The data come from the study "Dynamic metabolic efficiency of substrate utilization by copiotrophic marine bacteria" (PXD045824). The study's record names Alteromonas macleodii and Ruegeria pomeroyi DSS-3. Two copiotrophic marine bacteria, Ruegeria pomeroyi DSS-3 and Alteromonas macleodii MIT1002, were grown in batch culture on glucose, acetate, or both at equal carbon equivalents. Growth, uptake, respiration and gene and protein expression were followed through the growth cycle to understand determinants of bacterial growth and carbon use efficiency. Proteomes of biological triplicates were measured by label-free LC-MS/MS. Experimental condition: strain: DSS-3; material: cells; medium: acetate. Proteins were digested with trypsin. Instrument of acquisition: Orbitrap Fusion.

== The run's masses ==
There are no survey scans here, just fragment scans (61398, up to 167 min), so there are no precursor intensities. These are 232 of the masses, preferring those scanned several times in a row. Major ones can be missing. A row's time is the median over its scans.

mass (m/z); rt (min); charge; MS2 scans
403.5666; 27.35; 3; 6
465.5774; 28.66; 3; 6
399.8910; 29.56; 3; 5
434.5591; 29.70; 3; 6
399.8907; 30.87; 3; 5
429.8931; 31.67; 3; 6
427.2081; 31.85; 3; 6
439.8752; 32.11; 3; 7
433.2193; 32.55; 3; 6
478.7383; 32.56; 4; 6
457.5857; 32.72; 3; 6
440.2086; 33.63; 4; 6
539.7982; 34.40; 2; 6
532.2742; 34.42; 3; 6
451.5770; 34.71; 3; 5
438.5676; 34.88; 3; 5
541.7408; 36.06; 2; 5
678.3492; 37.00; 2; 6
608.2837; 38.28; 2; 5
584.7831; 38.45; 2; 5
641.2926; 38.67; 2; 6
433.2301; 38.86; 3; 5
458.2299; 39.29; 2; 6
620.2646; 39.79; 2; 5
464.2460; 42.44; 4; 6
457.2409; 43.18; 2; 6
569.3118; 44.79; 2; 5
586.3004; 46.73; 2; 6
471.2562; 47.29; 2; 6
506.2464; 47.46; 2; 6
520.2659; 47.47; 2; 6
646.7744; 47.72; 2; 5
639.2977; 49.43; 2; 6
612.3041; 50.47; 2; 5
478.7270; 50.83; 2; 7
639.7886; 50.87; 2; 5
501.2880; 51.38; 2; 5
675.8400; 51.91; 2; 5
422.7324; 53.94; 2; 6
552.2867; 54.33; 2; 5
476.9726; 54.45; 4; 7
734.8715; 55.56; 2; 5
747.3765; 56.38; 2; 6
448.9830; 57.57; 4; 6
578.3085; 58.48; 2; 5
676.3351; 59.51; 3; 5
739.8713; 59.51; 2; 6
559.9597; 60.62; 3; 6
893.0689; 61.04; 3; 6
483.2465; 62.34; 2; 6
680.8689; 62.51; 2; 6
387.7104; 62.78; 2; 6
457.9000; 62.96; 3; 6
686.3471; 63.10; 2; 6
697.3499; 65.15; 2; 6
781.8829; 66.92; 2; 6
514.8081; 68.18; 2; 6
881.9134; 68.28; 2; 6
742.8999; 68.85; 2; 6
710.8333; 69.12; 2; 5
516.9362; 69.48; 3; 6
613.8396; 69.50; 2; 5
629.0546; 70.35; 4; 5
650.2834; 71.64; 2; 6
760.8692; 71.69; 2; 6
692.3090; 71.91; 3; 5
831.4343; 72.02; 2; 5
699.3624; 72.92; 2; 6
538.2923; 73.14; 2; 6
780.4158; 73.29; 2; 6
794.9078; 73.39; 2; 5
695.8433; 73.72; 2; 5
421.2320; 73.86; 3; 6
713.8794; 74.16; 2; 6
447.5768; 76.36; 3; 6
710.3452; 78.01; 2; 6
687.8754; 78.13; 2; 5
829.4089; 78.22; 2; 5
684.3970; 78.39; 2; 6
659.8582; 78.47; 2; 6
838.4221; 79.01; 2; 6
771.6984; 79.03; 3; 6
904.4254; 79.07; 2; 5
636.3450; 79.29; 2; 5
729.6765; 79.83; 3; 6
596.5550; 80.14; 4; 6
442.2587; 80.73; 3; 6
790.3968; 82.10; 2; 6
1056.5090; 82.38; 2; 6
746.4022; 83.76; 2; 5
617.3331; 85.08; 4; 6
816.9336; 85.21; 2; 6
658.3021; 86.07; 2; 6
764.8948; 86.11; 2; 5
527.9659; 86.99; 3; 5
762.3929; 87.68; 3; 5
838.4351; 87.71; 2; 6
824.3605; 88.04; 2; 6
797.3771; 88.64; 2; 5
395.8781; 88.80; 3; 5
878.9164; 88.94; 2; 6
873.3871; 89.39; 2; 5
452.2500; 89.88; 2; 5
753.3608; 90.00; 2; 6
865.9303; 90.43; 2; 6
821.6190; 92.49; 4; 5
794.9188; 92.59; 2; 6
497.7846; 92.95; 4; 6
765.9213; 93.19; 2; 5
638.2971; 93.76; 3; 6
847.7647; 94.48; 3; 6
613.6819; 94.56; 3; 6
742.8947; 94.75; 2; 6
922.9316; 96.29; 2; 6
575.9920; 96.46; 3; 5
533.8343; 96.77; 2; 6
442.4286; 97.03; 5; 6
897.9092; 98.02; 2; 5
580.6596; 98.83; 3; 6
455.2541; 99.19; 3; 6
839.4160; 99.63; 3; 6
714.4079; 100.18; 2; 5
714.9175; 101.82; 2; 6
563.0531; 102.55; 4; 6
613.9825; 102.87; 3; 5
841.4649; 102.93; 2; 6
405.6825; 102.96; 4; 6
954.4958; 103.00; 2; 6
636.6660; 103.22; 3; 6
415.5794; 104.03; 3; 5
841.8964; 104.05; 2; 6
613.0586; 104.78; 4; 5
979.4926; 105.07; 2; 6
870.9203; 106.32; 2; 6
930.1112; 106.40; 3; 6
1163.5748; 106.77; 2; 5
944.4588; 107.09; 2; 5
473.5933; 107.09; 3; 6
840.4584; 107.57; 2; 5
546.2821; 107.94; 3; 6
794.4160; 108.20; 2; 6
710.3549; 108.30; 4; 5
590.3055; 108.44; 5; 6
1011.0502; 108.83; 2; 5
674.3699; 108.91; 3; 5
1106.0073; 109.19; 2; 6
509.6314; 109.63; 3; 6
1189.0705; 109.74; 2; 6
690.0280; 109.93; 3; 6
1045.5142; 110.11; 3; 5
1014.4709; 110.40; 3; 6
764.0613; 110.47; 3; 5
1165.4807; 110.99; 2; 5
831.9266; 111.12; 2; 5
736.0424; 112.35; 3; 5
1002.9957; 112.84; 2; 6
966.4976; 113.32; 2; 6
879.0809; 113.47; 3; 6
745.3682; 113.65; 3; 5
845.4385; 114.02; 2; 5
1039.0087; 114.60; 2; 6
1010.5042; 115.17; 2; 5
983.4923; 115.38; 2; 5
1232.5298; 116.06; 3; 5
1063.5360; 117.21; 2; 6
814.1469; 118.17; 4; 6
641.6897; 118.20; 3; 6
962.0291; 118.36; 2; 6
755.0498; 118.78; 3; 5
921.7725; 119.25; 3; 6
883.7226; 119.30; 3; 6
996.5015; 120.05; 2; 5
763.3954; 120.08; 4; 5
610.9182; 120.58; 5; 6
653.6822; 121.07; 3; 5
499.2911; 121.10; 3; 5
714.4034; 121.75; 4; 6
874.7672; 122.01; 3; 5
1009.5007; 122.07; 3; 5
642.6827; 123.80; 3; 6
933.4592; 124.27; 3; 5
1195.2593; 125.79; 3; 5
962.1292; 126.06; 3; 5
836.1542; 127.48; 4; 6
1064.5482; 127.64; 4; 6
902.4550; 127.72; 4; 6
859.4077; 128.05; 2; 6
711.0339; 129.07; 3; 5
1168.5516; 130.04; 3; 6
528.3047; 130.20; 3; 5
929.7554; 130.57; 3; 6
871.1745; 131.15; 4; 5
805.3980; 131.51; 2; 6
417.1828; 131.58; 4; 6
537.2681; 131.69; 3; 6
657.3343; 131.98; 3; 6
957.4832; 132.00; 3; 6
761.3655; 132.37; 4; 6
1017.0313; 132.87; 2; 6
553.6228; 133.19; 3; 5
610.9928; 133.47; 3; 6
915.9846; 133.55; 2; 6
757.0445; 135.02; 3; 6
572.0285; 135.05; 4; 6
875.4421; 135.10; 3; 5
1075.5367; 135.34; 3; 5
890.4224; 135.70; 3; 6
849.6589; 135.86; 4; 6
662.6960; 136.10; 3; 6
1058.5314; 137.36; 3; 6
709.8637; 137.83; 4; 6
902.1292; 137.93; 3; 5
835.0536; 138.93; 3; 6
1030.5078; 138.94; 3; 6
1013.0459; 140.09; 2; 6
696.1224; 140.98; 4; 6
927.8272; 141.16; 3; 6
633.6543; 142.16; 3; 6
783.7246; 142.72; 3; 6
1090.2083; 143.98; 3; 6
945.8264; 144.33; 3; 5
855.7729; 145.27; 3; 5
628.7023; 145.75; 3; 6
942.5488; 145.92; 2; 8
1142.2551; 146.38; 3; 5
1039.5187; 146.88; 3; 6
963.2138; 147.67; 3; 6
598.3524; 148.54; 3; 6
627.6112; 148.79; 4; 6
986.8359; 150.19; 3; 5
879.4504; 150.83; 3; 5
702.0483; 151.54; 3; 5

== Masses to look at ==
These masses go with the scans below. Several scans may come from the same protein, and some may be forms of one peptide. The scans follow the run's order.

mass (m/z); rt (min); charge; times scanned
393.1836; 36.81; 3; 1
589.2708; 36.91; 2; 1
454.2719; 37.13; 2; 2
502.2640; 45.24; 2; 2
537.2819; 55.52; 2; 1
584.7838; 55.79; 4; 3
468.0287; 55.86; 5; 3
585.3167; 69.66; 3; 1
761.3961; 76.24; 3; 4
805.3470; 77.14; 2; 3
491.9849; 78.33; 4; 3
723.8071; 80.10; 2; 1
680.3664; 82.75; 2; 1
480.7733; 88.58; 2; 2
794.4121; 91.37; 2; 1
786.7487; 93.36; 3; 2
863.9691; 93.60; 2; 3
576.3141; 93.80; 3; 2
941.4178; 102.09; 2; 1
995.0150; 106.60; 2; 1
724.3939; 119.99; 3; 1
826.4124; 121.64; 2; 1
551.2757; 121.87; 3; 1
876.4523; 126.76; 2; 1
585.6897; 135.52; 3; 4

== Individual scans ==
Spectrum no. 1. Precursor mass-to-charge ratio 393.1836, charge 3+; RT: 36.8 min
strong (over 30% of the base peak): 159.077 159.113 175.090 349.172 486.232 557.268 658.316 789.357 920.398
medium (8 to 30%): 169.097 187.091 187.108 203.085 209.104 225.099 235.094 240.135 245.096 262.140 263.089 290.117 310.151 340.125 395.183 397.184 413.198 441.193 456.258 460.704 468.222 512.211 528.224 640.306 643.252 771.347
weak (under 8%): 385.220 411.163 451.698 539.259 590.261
Peak annotations: 262.14 = y2, 349.17 = y3, 175.09 = y3++, 486.23 = y4, 557.27 = y5, 658.32 = y6, 789.36 = y7, 395.18 = y7++, 920.40 = y8, 460.70 = y8++, 187.11 = b2, 468.22 = y4-H2O, 539.26 = y5-H2O, 640.31 = y6-H2O, 771.35 = y7-H2O, 451.70 = y8-H2O++, 169.10 = b2-H2O, 240.14 = b3-H2O, 159.11 = a2, 159.08 = int. SA, 203.09 = int. AM, 209.10 = int. AH, 225.10 = int. HS, 235.09 = int. MM-CO, 263.09 = int. MM, 290.12 = int. SAM, 310.15 = int. TAH, 340.13 = int. HSD, 397.18 = int. TAHS, 411.16 = int. AHSD, 441.19 = int. MTAH
Assignment: VSAMMTAHSDK
Confidence in the match: high, 99%

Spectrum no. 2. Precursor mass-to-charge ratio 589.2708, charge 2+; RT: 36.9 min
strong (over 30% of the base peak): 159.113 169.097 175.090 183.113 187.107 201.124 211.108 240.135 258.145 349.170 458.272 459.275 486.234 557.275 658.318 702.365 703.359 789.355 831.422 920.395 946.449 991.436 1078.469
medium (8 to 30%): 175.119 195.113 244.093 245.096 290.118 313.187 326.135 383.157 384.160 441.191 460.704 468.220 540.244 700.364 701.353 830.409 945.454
Same neutral mass as scan 1, at another charge and at about the same time. Shared peaks include scan 1's b2, y3, y4, y5, y6, y7, y8 and y8++.
Peak annotations: 349.17 = y3, 486.23 = y4, 557.28 = y5, 658.32 = y6, 789.36 = y7, 920.40 = y8, 460.70 = y8++, 991.44 = y9, 1078.47 = y10, 187.11 = b2, 258.15 = b3, 468.22 = y4-H2O, 540.24 = y5-NH3, 169.10 = b2-H2O, 240.14 = b3-H2O, 159.11 = a2, 290.12 = int. SAM, 441.19 = int. MTAH
Assignment: VSAMMTAHSDK
Confidence in the match: high, 99%

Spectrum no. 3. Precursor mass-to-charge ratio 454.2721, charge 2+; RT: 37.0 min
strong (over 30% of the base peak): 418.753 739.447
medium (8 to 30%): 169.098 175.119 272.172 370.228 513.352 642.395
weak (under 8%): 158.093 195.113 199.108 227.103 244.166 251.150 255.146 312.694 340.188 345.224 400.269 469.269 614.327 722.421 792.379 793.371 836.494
Peak annotations: 175.12 = y1, 272.17 = y2, 400.27 = y3, 513.35 = y4, 642.40 = y5, 739.45 = y6, 370.23 = y6++, 836.49 = y7, 418.75 = y7++, 169.10 = b2, 158.09 = y1-NH3, 255.15 = y2-NH3, 312.69 = y5-H2O++, 722.42 = y6-NH3, 195.11 = int. PP, 199.11 = int. PE-CO, 227.10 = int. PE, 340.19 = int. PEL
Assignment: APPELKPR
Confidence in the match: high, 99%

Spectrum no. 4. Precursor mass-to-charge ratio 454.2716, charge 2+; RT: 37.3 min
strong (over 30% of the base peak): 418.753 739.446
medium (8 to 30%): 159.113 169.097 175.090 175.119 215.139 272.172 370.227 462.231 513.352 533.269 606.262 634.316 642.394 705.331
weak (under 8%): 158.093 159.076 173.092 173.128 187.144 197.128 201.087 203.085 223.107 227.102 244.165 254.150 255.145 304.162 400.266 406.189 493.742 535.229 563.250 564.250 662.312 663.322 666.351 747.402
The same precursor as scan 3 and at about the same time. The peaks in common include scan 3's y1, y2, y3, y4, y5, y6, y6++ and y7++.
Peak annotations: 175.12 = y1, 272.17 = y2, 400.27 = y3, 513.35 = y4, 642.39 = y5, 739.45 = y6, 370.23 = y6++, 418.75 = y7++, 169.10 = b2, 158.09 = y1-NH3, 255.15 = y2-NH3, 227.10 = int. PE
Assignment: APPELKPR
Confidence in the match: high, 99%

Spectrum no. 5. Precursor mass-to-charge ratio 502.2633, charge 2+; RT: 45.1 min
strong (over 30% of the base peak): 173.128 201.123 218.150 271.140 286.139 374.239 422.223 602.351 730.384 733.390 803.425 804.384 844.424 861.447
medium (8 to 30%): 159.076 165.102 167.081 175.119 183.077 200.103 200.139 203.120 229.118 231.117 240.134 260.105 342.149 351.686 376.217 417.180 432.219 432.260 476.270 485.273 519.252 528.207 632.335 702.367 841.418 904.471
Peak annotations: 218.15 = y2, 374.24 = y4, 602.35 = y6, 733.39 = y7, 861.45 = y8, 271.14 = b3, 200.14 = y2-H2O, 201.12 = y2-NH3, 485.27 = y5-H2O, 844.42 = y8-NH3, 422.22 = y8-H2O++, 200.10 = int. AQ, 203.12 = int. MV-CO, 229.12 = int. VE, 231.12 = int. MV, 260.11 = int. QM, 286.14 = int. VEG, 417.18 = int. MVEG
Assignment: AAQMVEGVAK
Confidence in the match: high, 99%

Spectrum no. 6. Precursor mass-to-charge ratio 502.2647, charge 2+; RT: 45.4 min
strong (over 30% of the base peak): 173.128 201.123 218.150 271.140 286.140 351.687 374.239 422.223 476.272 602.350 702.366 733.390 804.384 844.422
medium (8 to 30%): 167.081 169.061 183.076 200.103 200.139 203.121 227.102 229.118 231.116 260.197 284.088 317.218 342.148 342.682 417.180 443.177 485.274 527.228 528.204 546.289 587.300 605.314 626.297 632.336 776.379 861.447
Same precursor as scan 5 and at about the same time. The peaks in common include that scan's b3, y2, y4, y6, y7 and y8.
Peak annotations: 218.15 = y2, 317.22 = y3, 374.24 = y4, 602.35 = y6, 733.39 = y7, 861.45 = y8, 271.14 = b3, 200.14 = y2-H2O, 201.12 = y2-NH3, 485.27 = y5-H2O, 844.42 = y8-NH3, 422.22 = y8-H2O++, 200.10 = int. AQ, 203.12 = int. MV-CO, 229.12 = int. VE, 231.12 = int. MV, 286.14 = int. VEG, 417.18 = int. MVEG
Assignment: AAQMVEGVAK
Confidence in the match: high, 99%

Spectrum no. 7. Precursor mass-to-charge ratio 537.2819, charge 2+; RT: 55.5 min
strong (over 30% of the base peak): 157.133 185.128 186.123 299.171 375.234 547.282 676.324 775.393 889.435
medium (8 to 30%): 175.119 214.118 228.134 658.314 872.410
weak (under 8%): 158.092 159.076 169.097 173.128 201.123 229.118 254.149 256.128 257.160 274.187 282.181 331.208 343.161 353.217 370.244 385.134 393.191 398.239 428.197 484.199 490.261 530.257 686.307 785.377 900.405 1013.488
Peak annotations: 175.12 = y1, 274.19 = y2, 375.23 = y3, 490.26 = y4, 547.28 = y5, 676.32 = y6, 775.39 = y7, 889.44 = y8, 185.13 = b2, 299.17 = b3, 398.24 = b4, 158.09 = y1-NH3, 257.16 = y2-NH3, 530.26 = y5-NH3, 658.31 = y6-H2O, 872.41 = y8-NH3, 157.13 = a2, 370.24 = a4, 173.13 = int. TV-CO, 186.12 = int. NV-CO, 201.12 = int. TV, 214.12 = int. NV, 228.13 = int. LN, 229.12 = int. VE, 343.16 = int. NVE
Assignment: ALNVEGDTVR
Confidence in the match: high, 99%

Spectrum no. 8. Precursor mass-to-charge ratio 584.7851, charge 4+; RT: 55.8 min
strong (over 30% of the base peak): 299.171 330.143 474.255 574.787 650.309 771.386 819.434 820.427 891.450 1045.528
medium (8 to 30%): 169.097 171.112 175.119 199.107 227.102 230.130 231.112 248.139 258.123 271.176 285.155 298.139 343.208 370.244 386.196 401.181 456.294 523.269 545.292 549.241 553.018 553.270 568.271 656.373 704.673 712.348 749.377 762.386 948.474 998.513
Peak annotations: 175.12 = y1, 343.21 = y3, 456.29 = y4, 656.37 = y6, 819.43 = y7, 948.47 = y8, 1045.53 = y9, 523.27 = y9++, 712.35 = y13++, 298.14 = int. PAE, 549.24 = int. PAENH
Assignment: GAPAENHHVGPSHPEYAELPAR
Confidence in the match: fairly high, 90%

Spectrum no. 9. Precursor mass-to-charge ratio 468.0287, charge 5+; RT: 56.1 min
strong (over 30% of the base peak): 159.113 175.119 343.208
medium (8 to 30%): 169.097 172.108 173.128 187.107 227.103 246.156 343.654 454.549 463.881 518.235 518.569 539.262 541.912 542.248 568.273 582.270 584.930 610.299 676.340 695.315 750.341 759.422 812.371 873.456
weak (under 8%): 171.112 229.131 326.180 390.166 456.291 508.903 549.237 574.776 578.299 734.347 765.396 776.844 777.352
The same neutral mass as scan 8, at another charge and at about the same time. The peaks in common include scan 8's y1, y3 and y4.
Peak annotations: 175.12 = y1, 246.16 = y2, 343.21 = y3, 172.11 = y3++, 456.29 = y4, 229.13 = y2-NH3, 326.18 = y3-NH3, 750.34 = b15-H2O++, 390.17 = int. PEY, 549.24 = int. PAENH
Assignment: GAPAENHHVGPSHPEYAELPAR
Confidence in the match: low, 60%
Other contenders: other - low, 40%

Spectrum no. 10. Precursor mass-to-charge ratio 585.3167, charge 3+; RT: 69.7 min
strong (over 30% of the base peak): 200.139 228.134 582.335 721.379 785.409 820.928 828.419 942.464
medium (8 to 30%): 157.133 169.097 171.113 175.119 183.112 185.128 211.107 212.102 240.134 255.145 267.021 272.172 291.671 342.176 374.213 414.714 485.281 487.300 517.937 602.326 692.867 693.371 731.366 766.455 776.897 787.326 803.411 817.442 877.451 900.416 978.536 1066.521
Peak annotations: 175.12 = y1, 272.17 = y2, 485.28 = y4, 582.34 = y5, 291.67 = y5++, 766.46 = y7, 978.54 = y9, 692.87 = y12++, 721.38 = y13++, 785.41 = y14++, 820.93 = y15++, 185.13 = b2, 255.15 = y2-NH3, 776.90 = y14-NH3++, 157.13 = a2, 169.10 = int. AP, 212.10 = int. PN, 693.37 = y12++ iso1
Assignment: IAQGSYRPDLAPNVPR
Confidence in the match: high, 99%
Likely also present: NLNPEDIAGAR/2 at m/z 585.30, with 228.13 = b2, 342.18 = b3, 374.21 = y4, 487.30 = y5, 602.33 = y6, 731.37 = y7, 828.42 = y8, 942.46 = y9

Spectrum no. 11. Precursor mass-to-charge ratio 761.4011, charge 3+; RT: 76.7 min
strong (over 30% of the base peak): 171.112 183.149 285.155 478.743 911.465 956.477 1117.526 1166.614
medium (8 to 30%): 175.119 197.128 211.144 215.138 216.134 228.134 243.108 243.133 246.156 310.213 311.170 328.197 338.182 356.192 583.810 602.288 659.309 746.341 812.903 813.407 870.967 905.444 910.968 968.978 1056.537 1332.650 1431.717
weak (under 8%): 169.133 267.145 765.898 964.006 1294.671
Peak annotations: 175.12 = y1, 905.44 = y8, 1117.53 = y10, 1332.65 = y12, 1431.72 = y13, 765.90 = y14++, 870.97 = y16++, 1056.54 = y21++, 171.11 = b2, 310.21 = int. PIV
Assignment: VAADGGAPIVVSKPDSPQAEAFR
Confidence in the match: fairly high, 90%

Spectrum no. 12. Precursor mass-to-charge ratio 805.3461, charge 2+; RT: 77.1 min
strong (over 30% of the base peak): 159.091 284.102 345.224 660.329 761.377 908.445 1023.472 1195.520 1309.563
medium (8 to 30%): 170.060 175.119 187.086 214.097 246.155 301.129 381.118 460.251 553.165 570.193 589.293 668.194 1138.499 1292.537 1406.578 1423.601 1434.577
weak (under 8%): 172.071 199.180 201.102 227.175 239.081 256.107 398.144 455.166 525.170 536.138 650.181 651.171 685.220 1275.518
Peak annotations: 175.12 = y1, 246.16 = y2, 345.22 = y3, 460.25 = y4, 589.29 = y5, 660.33 = y6, 761.38 = y7, 908.45 = y8, 1023.47 = y9, 1138.50 = y10, 1195.52 = y11, 1309.56 = y12, 1423.60 = y13, 301.13 = b2, 1292.54 = y12-NH3, 1406.58 = y13-NH3, 284.10 = b2-NH3, 398.14 = b3-NH3, 455.17 = b4-NH3, 570.19 = b5-NH3, 685.22 = b6-NH3, 172.07 = int. NG, 159.09 = immonium W
Assignment: WNNGDDFTAEDVAR
Confidence in the match: high, 99%

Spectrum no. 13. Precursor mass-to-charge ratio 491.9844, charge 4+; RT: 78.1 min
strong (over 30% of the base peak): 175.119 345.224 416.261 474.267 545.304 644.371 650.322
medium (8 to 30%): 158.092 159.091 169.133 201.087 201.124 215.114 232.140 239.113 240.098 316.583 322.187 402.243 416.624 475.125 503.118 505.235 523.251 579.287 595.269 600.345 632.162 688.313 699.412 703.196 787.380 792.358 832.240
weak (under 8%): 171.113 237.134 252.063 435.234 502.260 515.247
Peak annotations: 175.12 = y1, 322.19 = y2, 579.29 = y4, 650.32 = y5, 787.38 = y6, 595.27 = y10++, 688.31 = y11++, 158.09 = y1-NH3, 239.11 = b2-H2O, 240.10 = b2-NH3, 435.23 = b4-H2O, 515.25 = b9-H2O++, 159.09 = immonium W
Assignment: QQPVHWAAEMHAQEFR
Confidence in the match: fairly high, 90%

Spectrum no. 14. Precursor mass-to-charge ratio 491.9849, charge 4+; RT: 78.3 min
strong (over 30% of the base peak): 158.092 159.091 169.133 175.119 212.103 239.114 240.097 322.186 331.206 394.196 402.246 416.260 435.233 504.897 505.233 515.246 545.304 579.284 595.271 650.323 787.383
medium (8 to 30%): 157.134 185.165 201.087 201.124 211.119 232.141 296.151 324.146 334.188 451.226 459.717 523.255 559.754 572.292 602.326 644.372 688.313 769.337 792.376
Same precursor as scan 13 and at about the same time. Shared peaks include scan 13's y1, y2, y4, y5, y6, y10++ and y11++.
Peak annotations: 175.12 = y1, 322.19 = y2, 451.23 = y3, 579.28 = y4, 650.32 = y5, 787.38 = y6, 394.20 = y6++, 459.72 = y7++, 559.75 = y9++, 595.27 = y10++, 688.31 = y11++, 504.90 = y12+++, 158.09 = y1-NH3, 239.11 = b2-H2O, 240.10 = b2-NH3, 435.23 = b4-H2O, 572.29 = b5-H2O, 515.25 = b9-H2O++, 201.09 = int. AE, 296.15 = int. HW-CO, 324.15 = int. HW, 334.19 = int. PVH, 159.09 = immonium W, 505.23 = y12+++ iso1
Assignment: QQPVHWAAEMHAQEFR
Confidence in the match: high, 99%

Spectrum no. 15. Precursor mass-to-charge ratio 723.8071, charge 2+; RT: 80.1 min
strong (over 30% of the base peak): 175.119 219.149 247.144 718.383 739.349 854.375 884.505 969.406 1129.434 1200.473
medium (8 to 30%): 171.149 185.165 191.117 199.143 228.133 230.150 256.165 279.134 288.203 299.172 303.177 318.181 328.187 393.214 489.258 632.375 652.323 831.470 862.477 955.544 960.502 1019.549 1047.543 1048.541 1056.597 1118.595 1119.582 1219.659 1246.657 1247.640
Peak annotations: 175.12 = y1, 303.18 = y2, 489.26 = y3, 652.32 = y4, 739.35 = y5, 854.38 = y6, 969.41 = y7, 1129.43 = y8, 1200.47 = y9, 247.14 = b2, 318.18 = b3, 219.15 = a2
Assignment: VFAC(+57.02)DDSYWQR
Confidence in the match: high, 99%
Likely also present: VVGAASEIGSAISQR/2 at m/z 722.89, with 199.14 = b2, 256.17 = b3, 718.38 = y7, 831.47 = y8, 1047.54 = y10

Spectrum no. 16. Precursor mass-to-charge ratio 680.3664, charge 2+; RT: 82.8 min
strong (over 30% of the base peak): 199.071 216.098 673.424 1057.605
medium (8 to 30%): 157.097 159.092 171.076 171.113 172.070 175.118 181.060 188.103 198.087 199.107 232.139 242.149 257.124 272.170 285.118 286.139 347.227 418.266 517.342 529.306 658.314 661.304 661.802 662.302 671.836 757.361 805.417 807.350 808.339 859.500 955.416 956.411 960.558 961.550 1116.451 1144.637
Peak annotations: 347.23 = y3, 418.27 = y4, 517.34 = y5, 673.42 = y7, 859.50 = y8, 960.56 = y9, 1057.61 = y10, 529.31 = y10++, 1144.64 = y11, 216.10 = b2, 198.09 = b2-H2O, 199.07 = b2-NH3, 285.12 = b3-H2O, 188.10 = a2, 157.10 = int. GV, 171.11 = int. VA, 199.11 = int. PT, 286.14 = int. TSP, 159.09 = immonium W
Assignment: NTSPTWGVVATVK
Confidence in the match: high, 99%

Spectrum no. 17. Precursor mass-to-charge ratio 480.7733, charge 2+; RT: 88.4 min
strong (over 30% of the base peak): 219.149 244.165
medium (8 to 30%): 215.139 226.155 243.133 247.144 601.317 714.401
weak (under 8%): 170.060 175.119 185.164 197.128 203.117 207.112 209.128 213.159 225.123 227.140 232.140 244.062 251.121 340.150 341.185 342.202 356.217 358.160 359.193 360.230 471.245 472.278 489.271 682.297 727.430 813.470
Peak annotations: 244.17 = y2, 359.19 = y3, 472.28 = y4, 601.32 = y5, 714.40 = y6, 813.47 = y7, 247.14 = b2, 360.23 = b3, 489.27 = b4, 226.16 = y2-H2O, 227.14 = y2-NH3, 341.19 = y3-H2O, 219.15 = a2, 185.16 = int. VI-CO, 213.16 = int. VI, 215.14 = int. IE-CO, 225.12 = int. IE-H2O, 243.13 = int. IE, 340.15 = int. EID-H2O, 342.20 = int. VIE, 356.22 = int. IEI, 358.16 = int. EID, 471.25 = int. IEID
Assignment: FVIEIDPK
Confidence in the match: high, 99%

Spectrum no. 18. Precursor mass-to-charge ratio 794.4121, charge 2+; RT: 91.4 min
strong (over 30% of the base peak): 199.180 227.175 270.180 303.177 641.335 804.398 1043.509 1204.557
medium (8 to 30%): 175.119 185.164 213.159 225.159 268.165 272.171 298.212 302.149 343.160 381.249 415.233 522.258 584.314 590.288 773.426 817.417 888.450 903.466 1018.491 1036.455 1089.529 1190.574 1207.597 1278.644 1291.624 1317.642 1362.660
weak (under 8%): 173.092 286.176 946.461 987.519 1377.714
Peak annotations: 175.12 = y1, 272.17 = y2, 584.31 = y5, 641.34 = y6, 804.40 = y7, 903.47 = y8, 1018.49 = y9, 1089.53 = y10, 1204.56 = y11, 1317.64 = y12, 270.18 = b3
Assignment: VGLLDADVYGPSQPR selected as M+1
Confidence in the match: high, 99%

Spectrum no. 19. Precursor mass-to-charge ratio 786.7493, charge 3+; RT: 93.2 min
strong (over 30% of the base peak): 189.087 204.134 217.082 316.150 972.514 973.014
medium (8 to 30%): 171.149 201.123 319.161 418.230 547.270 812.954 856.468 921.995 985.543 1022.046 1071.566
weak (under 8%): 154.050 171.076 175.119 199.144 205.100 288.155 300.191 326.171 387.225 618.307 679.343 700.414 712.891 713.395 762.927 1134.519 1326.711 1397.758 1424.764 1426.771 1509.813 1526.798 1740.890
Peak annotations: 204.13 = y2, 319.16 = y3, 418.23 = y4, 547.27 = y5, 618.31 = y6, 712.89 = y13++, 812.95 = y15++, 856.47 = y16++, 922.00 = y17++, 972.51 = y18++, 1022.05 = y19++, 217.08 = b2, 316.15 = b3, 189.09 = a2, 288.16 = a3, 171.15 = int. VV-CO, 199.14 = int. VV, 201.12 = int. VT, 300.19 = int. VVT, 387.23 = int. STVV, 713.40 = y13++ iso1, 973.01 = y18++ iso1
Assignment: SEVVTMSTVVVRPNQLAEVDGK
Confidence in the match: high, 99%

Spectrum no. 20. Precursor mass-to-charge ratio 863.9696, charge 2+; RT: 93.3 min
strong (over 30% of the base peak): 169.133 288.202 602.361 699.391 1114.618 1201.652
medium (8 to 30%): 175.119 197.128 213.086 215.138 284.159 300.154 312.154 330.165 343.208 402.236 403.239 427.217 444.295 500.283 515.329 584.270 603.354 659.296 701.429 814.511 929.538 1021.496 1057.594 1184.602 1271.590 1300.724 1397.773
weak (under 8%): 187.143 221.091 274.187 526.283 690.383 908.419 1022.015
Peak annotations: 175.12 = y1, 274.19 = y2, 444.30 = y4, 515.33 = y5, 602.36 = y6, 701.43 = y7, 814.51 = y8, 929.54 = y9, 1057.59 = y10, 1114.62 = y11, 1201.65 = y12, 1300.72 = y13, 1397.77 = y14, 699.39 = y14++, 215.14 = b2, 330.17 = b3, 427.22 = b4, 526.28 = b5, 690.38 = y14-H2O++, 197.13 = b2-H2O, 312.15 = b3-H2O, 187.14 = a2, 213.09 = int. DP, 284.16 = int. PVS, 584.27 = int. PVSGQD
Assignment: ITDPVSGQDIVSAGIVR
Confidence in the match: high, 99%

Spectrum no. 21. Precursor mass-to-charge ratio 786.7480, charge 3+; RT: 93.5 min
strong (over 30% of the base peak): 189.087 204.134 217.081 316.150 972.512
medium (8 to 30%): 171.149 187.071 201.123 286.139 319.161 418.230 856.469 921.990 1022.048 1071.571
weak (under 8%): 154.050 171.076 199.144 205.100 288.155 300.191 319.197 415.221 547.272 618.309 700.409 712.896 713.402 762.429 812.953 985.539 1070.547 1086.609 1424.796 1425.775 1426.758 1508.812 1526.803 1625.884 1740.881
The same precursor as scan 19 and at about the same time. Shared peaks include scan 19's y5, y6, y13++, y15++, y16++, y17++, y18++ and y19++.
Peak annotations: 204.13 = y2, 319.16 = y3, 418.23 = y4, 547.27 = y5, 618.31 = y6, 1070.55 = y10, 1424.80 = y13, 712.90 = y13++, 762.43 = y14++, 812.95 = y15++, 856.47 = y16++, 921.99 = y17++, 972.51 = y18++, 1022.05 = y19++, 217.08 = b2, 316.15 = b3, 415.22 = b4, 189.09 = a2, 288.16 = a3, 171.15 = int. VV-CO, 199.14 = int. VV, 201.12 = int. VT, 300.19 = int. VVT, 713.40 = y13++ iso1
Assignment: SEVVTMSTVVVRPNQLAEVDGK
Confidence in the match: high, 99%

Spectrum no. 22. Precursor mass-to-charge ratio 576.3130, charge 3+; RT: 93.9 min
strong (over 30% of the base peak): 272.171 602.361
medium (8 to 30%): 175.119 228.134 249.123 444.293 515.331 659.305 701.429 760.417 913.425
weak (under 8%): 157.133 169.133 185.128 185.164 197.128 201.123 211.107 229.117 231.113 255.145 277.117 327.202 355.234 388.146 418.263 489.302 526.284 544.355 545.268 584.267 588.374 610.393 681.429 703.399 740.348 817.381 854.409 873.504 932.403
Same neutral mass as scan 20, at another charge. Recurring here: scan 20's b5, y1, y4, y5, y6 and y7.
Peak annotations: 175.12 = y1, 444.29 = y4, 515.33 = y5, 602.36 = y6, 701.43 = y7, 526.28 = b5, 913.43 = b9, 197.13 = b2-H2O, 388.15 = int. SGQD, 584.27 = int. PVSGQD
Assignment: ITDPVSGQDIVSAGIVR
Confidence in the match: fairly high, 90%

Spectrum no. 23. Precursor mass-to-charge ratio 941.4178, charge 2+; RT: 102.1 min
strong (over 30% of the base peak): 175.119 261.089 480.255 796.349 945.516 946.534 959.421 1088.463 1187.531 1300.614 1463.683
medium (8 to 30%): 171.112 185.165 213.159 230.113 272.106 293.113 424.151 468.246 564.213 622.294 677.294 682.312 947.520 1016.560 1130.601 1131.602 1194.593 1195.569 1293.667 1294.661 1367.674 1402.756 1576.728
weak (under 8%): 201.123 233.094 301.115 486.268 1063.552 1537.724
Peak annotations: 175.12 = y1, 480.26 = y4, 682.31 = y6, 959.42 = y8, 1088.46 = y9, 1187.53 = y10, 1300.61 = y11, 1463.68 = y12, 272.11 = b3-H2O, 564.21 = b5-H2O, 677.29 = b6-H2O, 233.09 = int. TM, 261.09 = int. ME, 293.11 = int. EY, 424.15 = int. MEY
Assignment: GTMEYLVEYNSDGTFR
Confidence in the match: high, 99%
Likely also present: VLMDQYNAPLISTGMAR/2 at m/z 940.47, with 213.16 = b2, 622.29 = y6, 945.52 = y9, 1016.56 = y10, 1130.60 = y11, 1293.67 = y12

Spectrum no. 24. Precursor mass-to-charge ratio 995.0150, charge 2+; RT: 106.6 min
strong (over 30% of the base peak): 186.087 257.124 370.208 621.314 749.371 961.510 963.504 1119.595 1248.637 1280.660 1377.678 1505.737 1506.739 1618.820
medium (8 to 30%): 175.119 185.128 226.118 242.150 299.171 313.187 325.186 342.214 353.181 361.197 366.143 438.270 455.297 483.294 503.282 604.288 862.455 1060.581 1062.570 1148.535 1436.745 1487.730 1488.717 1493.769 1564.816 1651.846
Peak annotations: 175.12 = y1, 361.20 = y2, 621.31 = y4, 749.37 = y5, 862.46 = y6, 963.50 = y7, 1062.57 = y8, 1119.60 = y9, 1248.64 = y10, 1377.68 = y11, 1505.74 = y12, 1618.82 = y13, 186.09 = b2, 257.12 = b3, 370.21 = b4, 483.29 = b5, 604.29 = y4-NH3, 1487.73 = y12-H2O, 1488.72 = y12-NH3, 353.18 = b4-NH3, 342.21 = a4, 455.30 = a5, 185.13 = int. AL, 226.12 = int. QP, 242.15 = int. IQ, 313.19 = int. QAL, 1506.74 = y12 iso1
Assignment: GQALIQEEGVTIQPYWR selected as M+1
Confidence in the match: fairly high, 90%
Likely also present: LPQSAGGVGYVPYENLIGR/2 at m/z 995.52, with 961.51 = y8, 1060.58 = y9, 1280.66 = y11, 1436.75 = y13, 1493.77 = y14, 1564.82 = y15, 1651.85 = y16

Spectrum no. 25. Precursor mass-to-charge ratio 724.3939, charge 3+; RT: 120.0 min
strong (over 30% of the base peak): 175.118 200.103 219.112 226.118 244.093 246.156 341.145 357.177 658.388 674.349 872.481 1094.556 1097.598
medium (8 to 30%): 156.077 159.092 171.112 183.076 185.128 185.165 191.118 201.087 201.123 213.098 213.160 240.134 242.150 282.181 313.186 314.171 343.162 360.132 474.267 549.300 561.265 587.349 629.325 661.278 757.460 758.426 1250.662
Peak annotations: 175.12 = y1, 246.16 = y2, 474.27 = y4, 587.35 = y5, 658.39 = y6, 757.46 = y7, 872.48 = y8, 1097.60 = y10, 549.30 = y10++, 219.11 = b2, 561.27 = b6, 674.35 = b7, 191.12 = a2, 171.11 = int. AV, 185.13 = int. AI, 185.17 = int. IV-CO, 213.16 = int. IV, 226.12 = int. PQ, 242.15 = int. GAI, 244.09 = int. QD, 341.15 = int. PQD, 343.16 = int. QDV, 357.18 = int. DGAI
Assignment: FAVDGAIIVSTPQDVALIDAR
Confidence in the match: high, 99%

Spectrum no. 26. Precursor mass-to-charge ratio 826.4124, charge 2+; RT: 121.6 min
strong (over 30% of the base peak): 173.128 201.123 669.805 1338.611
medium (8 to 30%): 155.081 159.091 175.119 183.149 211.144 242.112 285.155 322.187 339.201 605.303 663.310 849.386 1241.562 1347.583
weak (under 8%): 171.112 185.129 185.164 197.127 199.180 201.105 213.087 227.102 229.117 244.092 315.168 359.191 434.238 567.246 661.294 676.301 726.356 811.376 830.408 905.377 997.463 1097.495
Peak annotations: 434.24 = y3, 663.31 = y5, 849.39 = y6, 1097.50 = y8, 1241.56 = y10, 1338.61 = y11, 669.81 = y11++, 726.36 = y12++, 201.12 = b2, 661.29 = y11-NH3++, 173.13 = a2, 155.08 = int. PG, 183.15 = int. LP-CO, 211.14 = int. LP, 242.11 = int. PGS, 159.09 = immonium W
Assignment: TVLPGSTFWNDWTK
Confidence in the match: high, 99%

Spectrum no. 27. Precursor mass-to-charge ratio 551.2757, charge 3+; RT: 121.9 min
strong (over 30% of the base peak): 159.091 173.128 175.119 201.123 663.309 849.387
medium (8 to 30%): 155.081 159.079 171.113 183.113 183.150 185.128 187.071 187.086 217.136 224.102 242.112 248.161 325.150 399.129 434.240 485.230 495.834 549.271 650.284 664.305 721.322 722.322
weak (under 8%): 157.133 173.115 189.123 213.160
The same neutral mass as scan 26, at another charge and at about the same time. Recurring here: that scan's b2, y3, y5 and y6.
Peak annotations: 248.16 = y2, 434.24 = y3, 549.27 = y4, 663.31 = y5, 849.39 = y6, 201.12 = b2, 183.11 = b2-H2O, 173.13 = a2, 155.08 = int. PG, 213.16 = int. VL, 224.10 = int. PGS-H2O, 242.11 = int. PGS, 159.09 = immonium W
Assignment: TVLPGSTFWNDWTK
Confidence in the match: fairly high, 90%

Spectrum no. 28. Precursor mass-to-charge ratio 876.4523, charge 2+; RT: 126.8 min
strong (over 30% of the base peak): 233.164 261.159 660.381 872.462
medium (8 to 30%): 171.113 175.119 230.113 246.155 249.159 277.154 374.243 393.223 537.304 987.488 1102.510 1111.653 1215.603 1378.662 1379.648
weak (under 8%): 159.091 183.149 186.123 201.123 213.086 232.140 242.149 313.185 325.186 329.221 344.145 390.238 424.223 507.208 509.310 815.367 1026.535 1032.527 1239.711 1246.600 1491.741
Peak annotations: 175.12 = y1, 246.16 = y2, 393.22 = y3, 660.38 = y6, 872.46 = y8, 987.49 = y9, 1102.51 = y10, 1215.60 = y11, 1378.66 = y12, 1491.74 = y13, 261.16 = b2, 374.24 = b3, 537.30 = b4, 233.16 = a2, 509.31 = a4, 171.11 = int. AV, 213.09 = int. DP, 249.16 = int. LY-CO, 277.15 = int. LY, 344.15 = int. LDD, 390.24 = int. LYL, 424.22 = int. FLY, 507.21 = int. YLDD
Assignment: LFLYLDDPDPAVFAR
Confidence in the match: high, 99%

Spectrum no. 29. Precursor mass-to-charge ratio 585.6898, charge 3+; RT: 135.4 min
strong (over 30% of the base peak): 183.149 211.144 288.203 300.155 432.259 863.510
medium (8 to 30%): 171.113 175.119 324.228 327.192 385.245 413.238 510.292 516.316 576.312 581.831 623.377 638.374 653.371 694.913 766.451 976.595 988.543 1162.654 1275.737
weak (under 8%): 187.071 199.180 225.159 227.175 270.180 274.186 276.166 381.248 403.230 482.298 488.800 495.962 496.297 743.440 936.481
Peak annotations: 175.12 = y1, 288.20 = y2, 403.23 = y3, 516.32 = y4, 653.37 = y5, 327.19 = y5++, 766.45 = y6, 863.51 = y7, 432.26 = y7++, 976.60 = y8, 488.80 = y8++, 1162.65 = y10, 581.83 = y10++, 1275.74 = y11, 638.37 = y11++, 694.91 = y12++, 743.44 = y13++, 495.96 = y13+++, 171.11 = b2, 270.18 = b3, 183.15 = int. PL-CO, 187.07 = int. GE, 199.18 = int. LL-CO, 211.14 = int. PL, 227.18 = int. LL, 300.16 = int. LGE, 324.23 = int. PLL, 381.25 = int. PLLG, 413.24 = int. LLGE, 510.29 = int. PLLGE, 576.31 = int. PLHLD, 623.38 = int. PLLGEI, 496.30 = y13+++ iso1
Assignment: LGVPLLGEIPLHLDIR
Confidence in the match: high, 99%

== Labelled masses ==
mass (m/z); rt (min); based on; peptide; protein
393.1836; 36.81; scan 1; VSAMMTAHSDK; Iron-sulfur cluster carrier protein (Q5LSG5)
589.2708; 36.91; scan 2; VSAMMTAHSDK; Iron-sulfur cluster carrier protein (Q5LSG5)
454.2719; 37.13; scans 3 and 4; APPELKPR; Iron-sulfur cluster carrier protein (Q5LSG5)
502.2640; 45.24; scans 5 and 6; AAQMVEGVAK; Iron-sulfur cluster carrier protein (Q5LSG5)
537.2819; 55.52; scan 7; ALNVEGDTVR; Iron-sulfur cluster carrier protein (Q5LSG5)
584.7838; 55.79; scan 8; GAPAENHHVGPSHPEYAELPAR; Oligopeptide/dipeptide ABC transporter, periplasmic substrate-binding protein (Q5LSV7)
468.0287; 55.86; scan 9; GAPAENHHVGPSHPEYAELPAR (uncertain); Oligopeptide/dipeptide ABC transporter, periplasmic substrate-binding protein (Q5LSV7), if the peptide is right
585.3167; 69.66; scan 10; IAQGSYRPDLAPNVPR; Glycosyl transferase, group 2 family protein (Q5LTH0)
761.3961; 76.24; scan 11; VAADGGAPIVVSKPDSPQAEAFR; Iron-sulfur cluster carrier protein (Q5LSG5)
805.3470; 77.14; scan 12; WNNGDDFTAEDVAR; Oligopeptide/dipeptide ABC transporter, periplasmic substrate-binding protein (Q5LSV7)
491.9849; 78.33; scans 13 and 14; QQPVHWAAEMHAQEFR; Oligopeptide/dipeptide ABC transporter, periplasmic substrate-binding protein (Q5LSV7)
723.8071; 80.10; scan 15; VFAC(+57.02)DDSYWQR; Glycosyl transferase, group 2 family protein (Q5LTH0)
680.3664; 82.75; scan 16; NTSPTWGVVATVK; Glycosyl transferase, group 2 family protein (Q5LTH0)
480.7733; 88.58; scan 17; FVIEIDPK; Iron-sulfur cluster carrier protein (Q5LSG5)
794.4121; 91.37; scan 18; VGLLDADVYGPSQPR selected as M+1; Iron-sulfur cluster carrier protein (Q5LSG5)
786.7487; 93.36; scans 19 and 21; SEVVTMSTVVVRPNQLAEVDGK; Oligopeptide/dipeptide ABC transporter, periplasmic substrate-binding protein (Q5LSV7)
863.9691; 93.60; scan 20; ITDPVSGQDIVSAGIVR; Iron-sulfur cluster carrier protein (Q5LSG5)
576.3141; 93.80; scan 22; ITDPVSGQDIVSAGIVR; Iron-sulfur cluster carrier protein (Q5LSG5)
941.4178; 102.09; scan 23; GTMEYLVEYNSDGTFR; Oligopeptide/dipeptide ABC transporter, periplasmic substrate-binding protein (Q5LSV7)
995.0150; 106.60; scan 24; GQALIQEEGVTIQPYWR selected as M+1; -
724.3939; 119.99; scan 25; FAVDGAIIVSTPQDVALIDAR; Iron-sulfur cluster carrier protein (Q5LSG5)
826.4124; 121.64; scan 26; TVLPGSTFWNDWTK; Oligopeptide/dipeptide ABC transporter, periplasmic substrate-binding protein (Q5LSV7)
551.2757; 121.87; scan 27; TVLPGSTFWNDWTK; Oligopeptide/dipeptide ABC transporter, periplasmic substrate-binding protein (Q5LSV7)
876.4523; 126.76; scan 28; LFLYLDDPDPAVFAR; Glycosyl transferase, group 2 family protein (Q5LTH0)
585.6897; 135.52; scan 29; LGVPLLGEIPLHLDIR; Iron-sulfur cluster carrier protein (Q5LSG5)

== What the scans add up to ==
- Scans 1, 2, 3, 4, 5, 6, 7, 11, 17, 18, 20, 22, 25 and 29: 10 peptides of Iron-sulfur cluster carrier protein (SPO1803, Q5LSG5). These scans cover residues 14-48, 63-91, 138-152, 236-256 and 303-341 of its 353 residues.
- Scans 8, 12, 13, 14, 19, 21, 23, 26 and 27: 6 peptides of Oligopeptide/dipeptide ABC transporter, periplasmic substrate-binding protein (SPO1659, Q5LSV7). These scans cover residues 61-76, 148-163, 189-202, 364-385, 415-436 and 488-501 of its 608 residues. Scan 9 may belong here too.
- Scans 10, 15, 16 and 28: 4 peptides of Glycosyl transferase, group 2 family protein (SPO1444, Q5LTH0). These scans cover residues 14-26, 47-61, 70-80 and 243-258 of its 322 residues.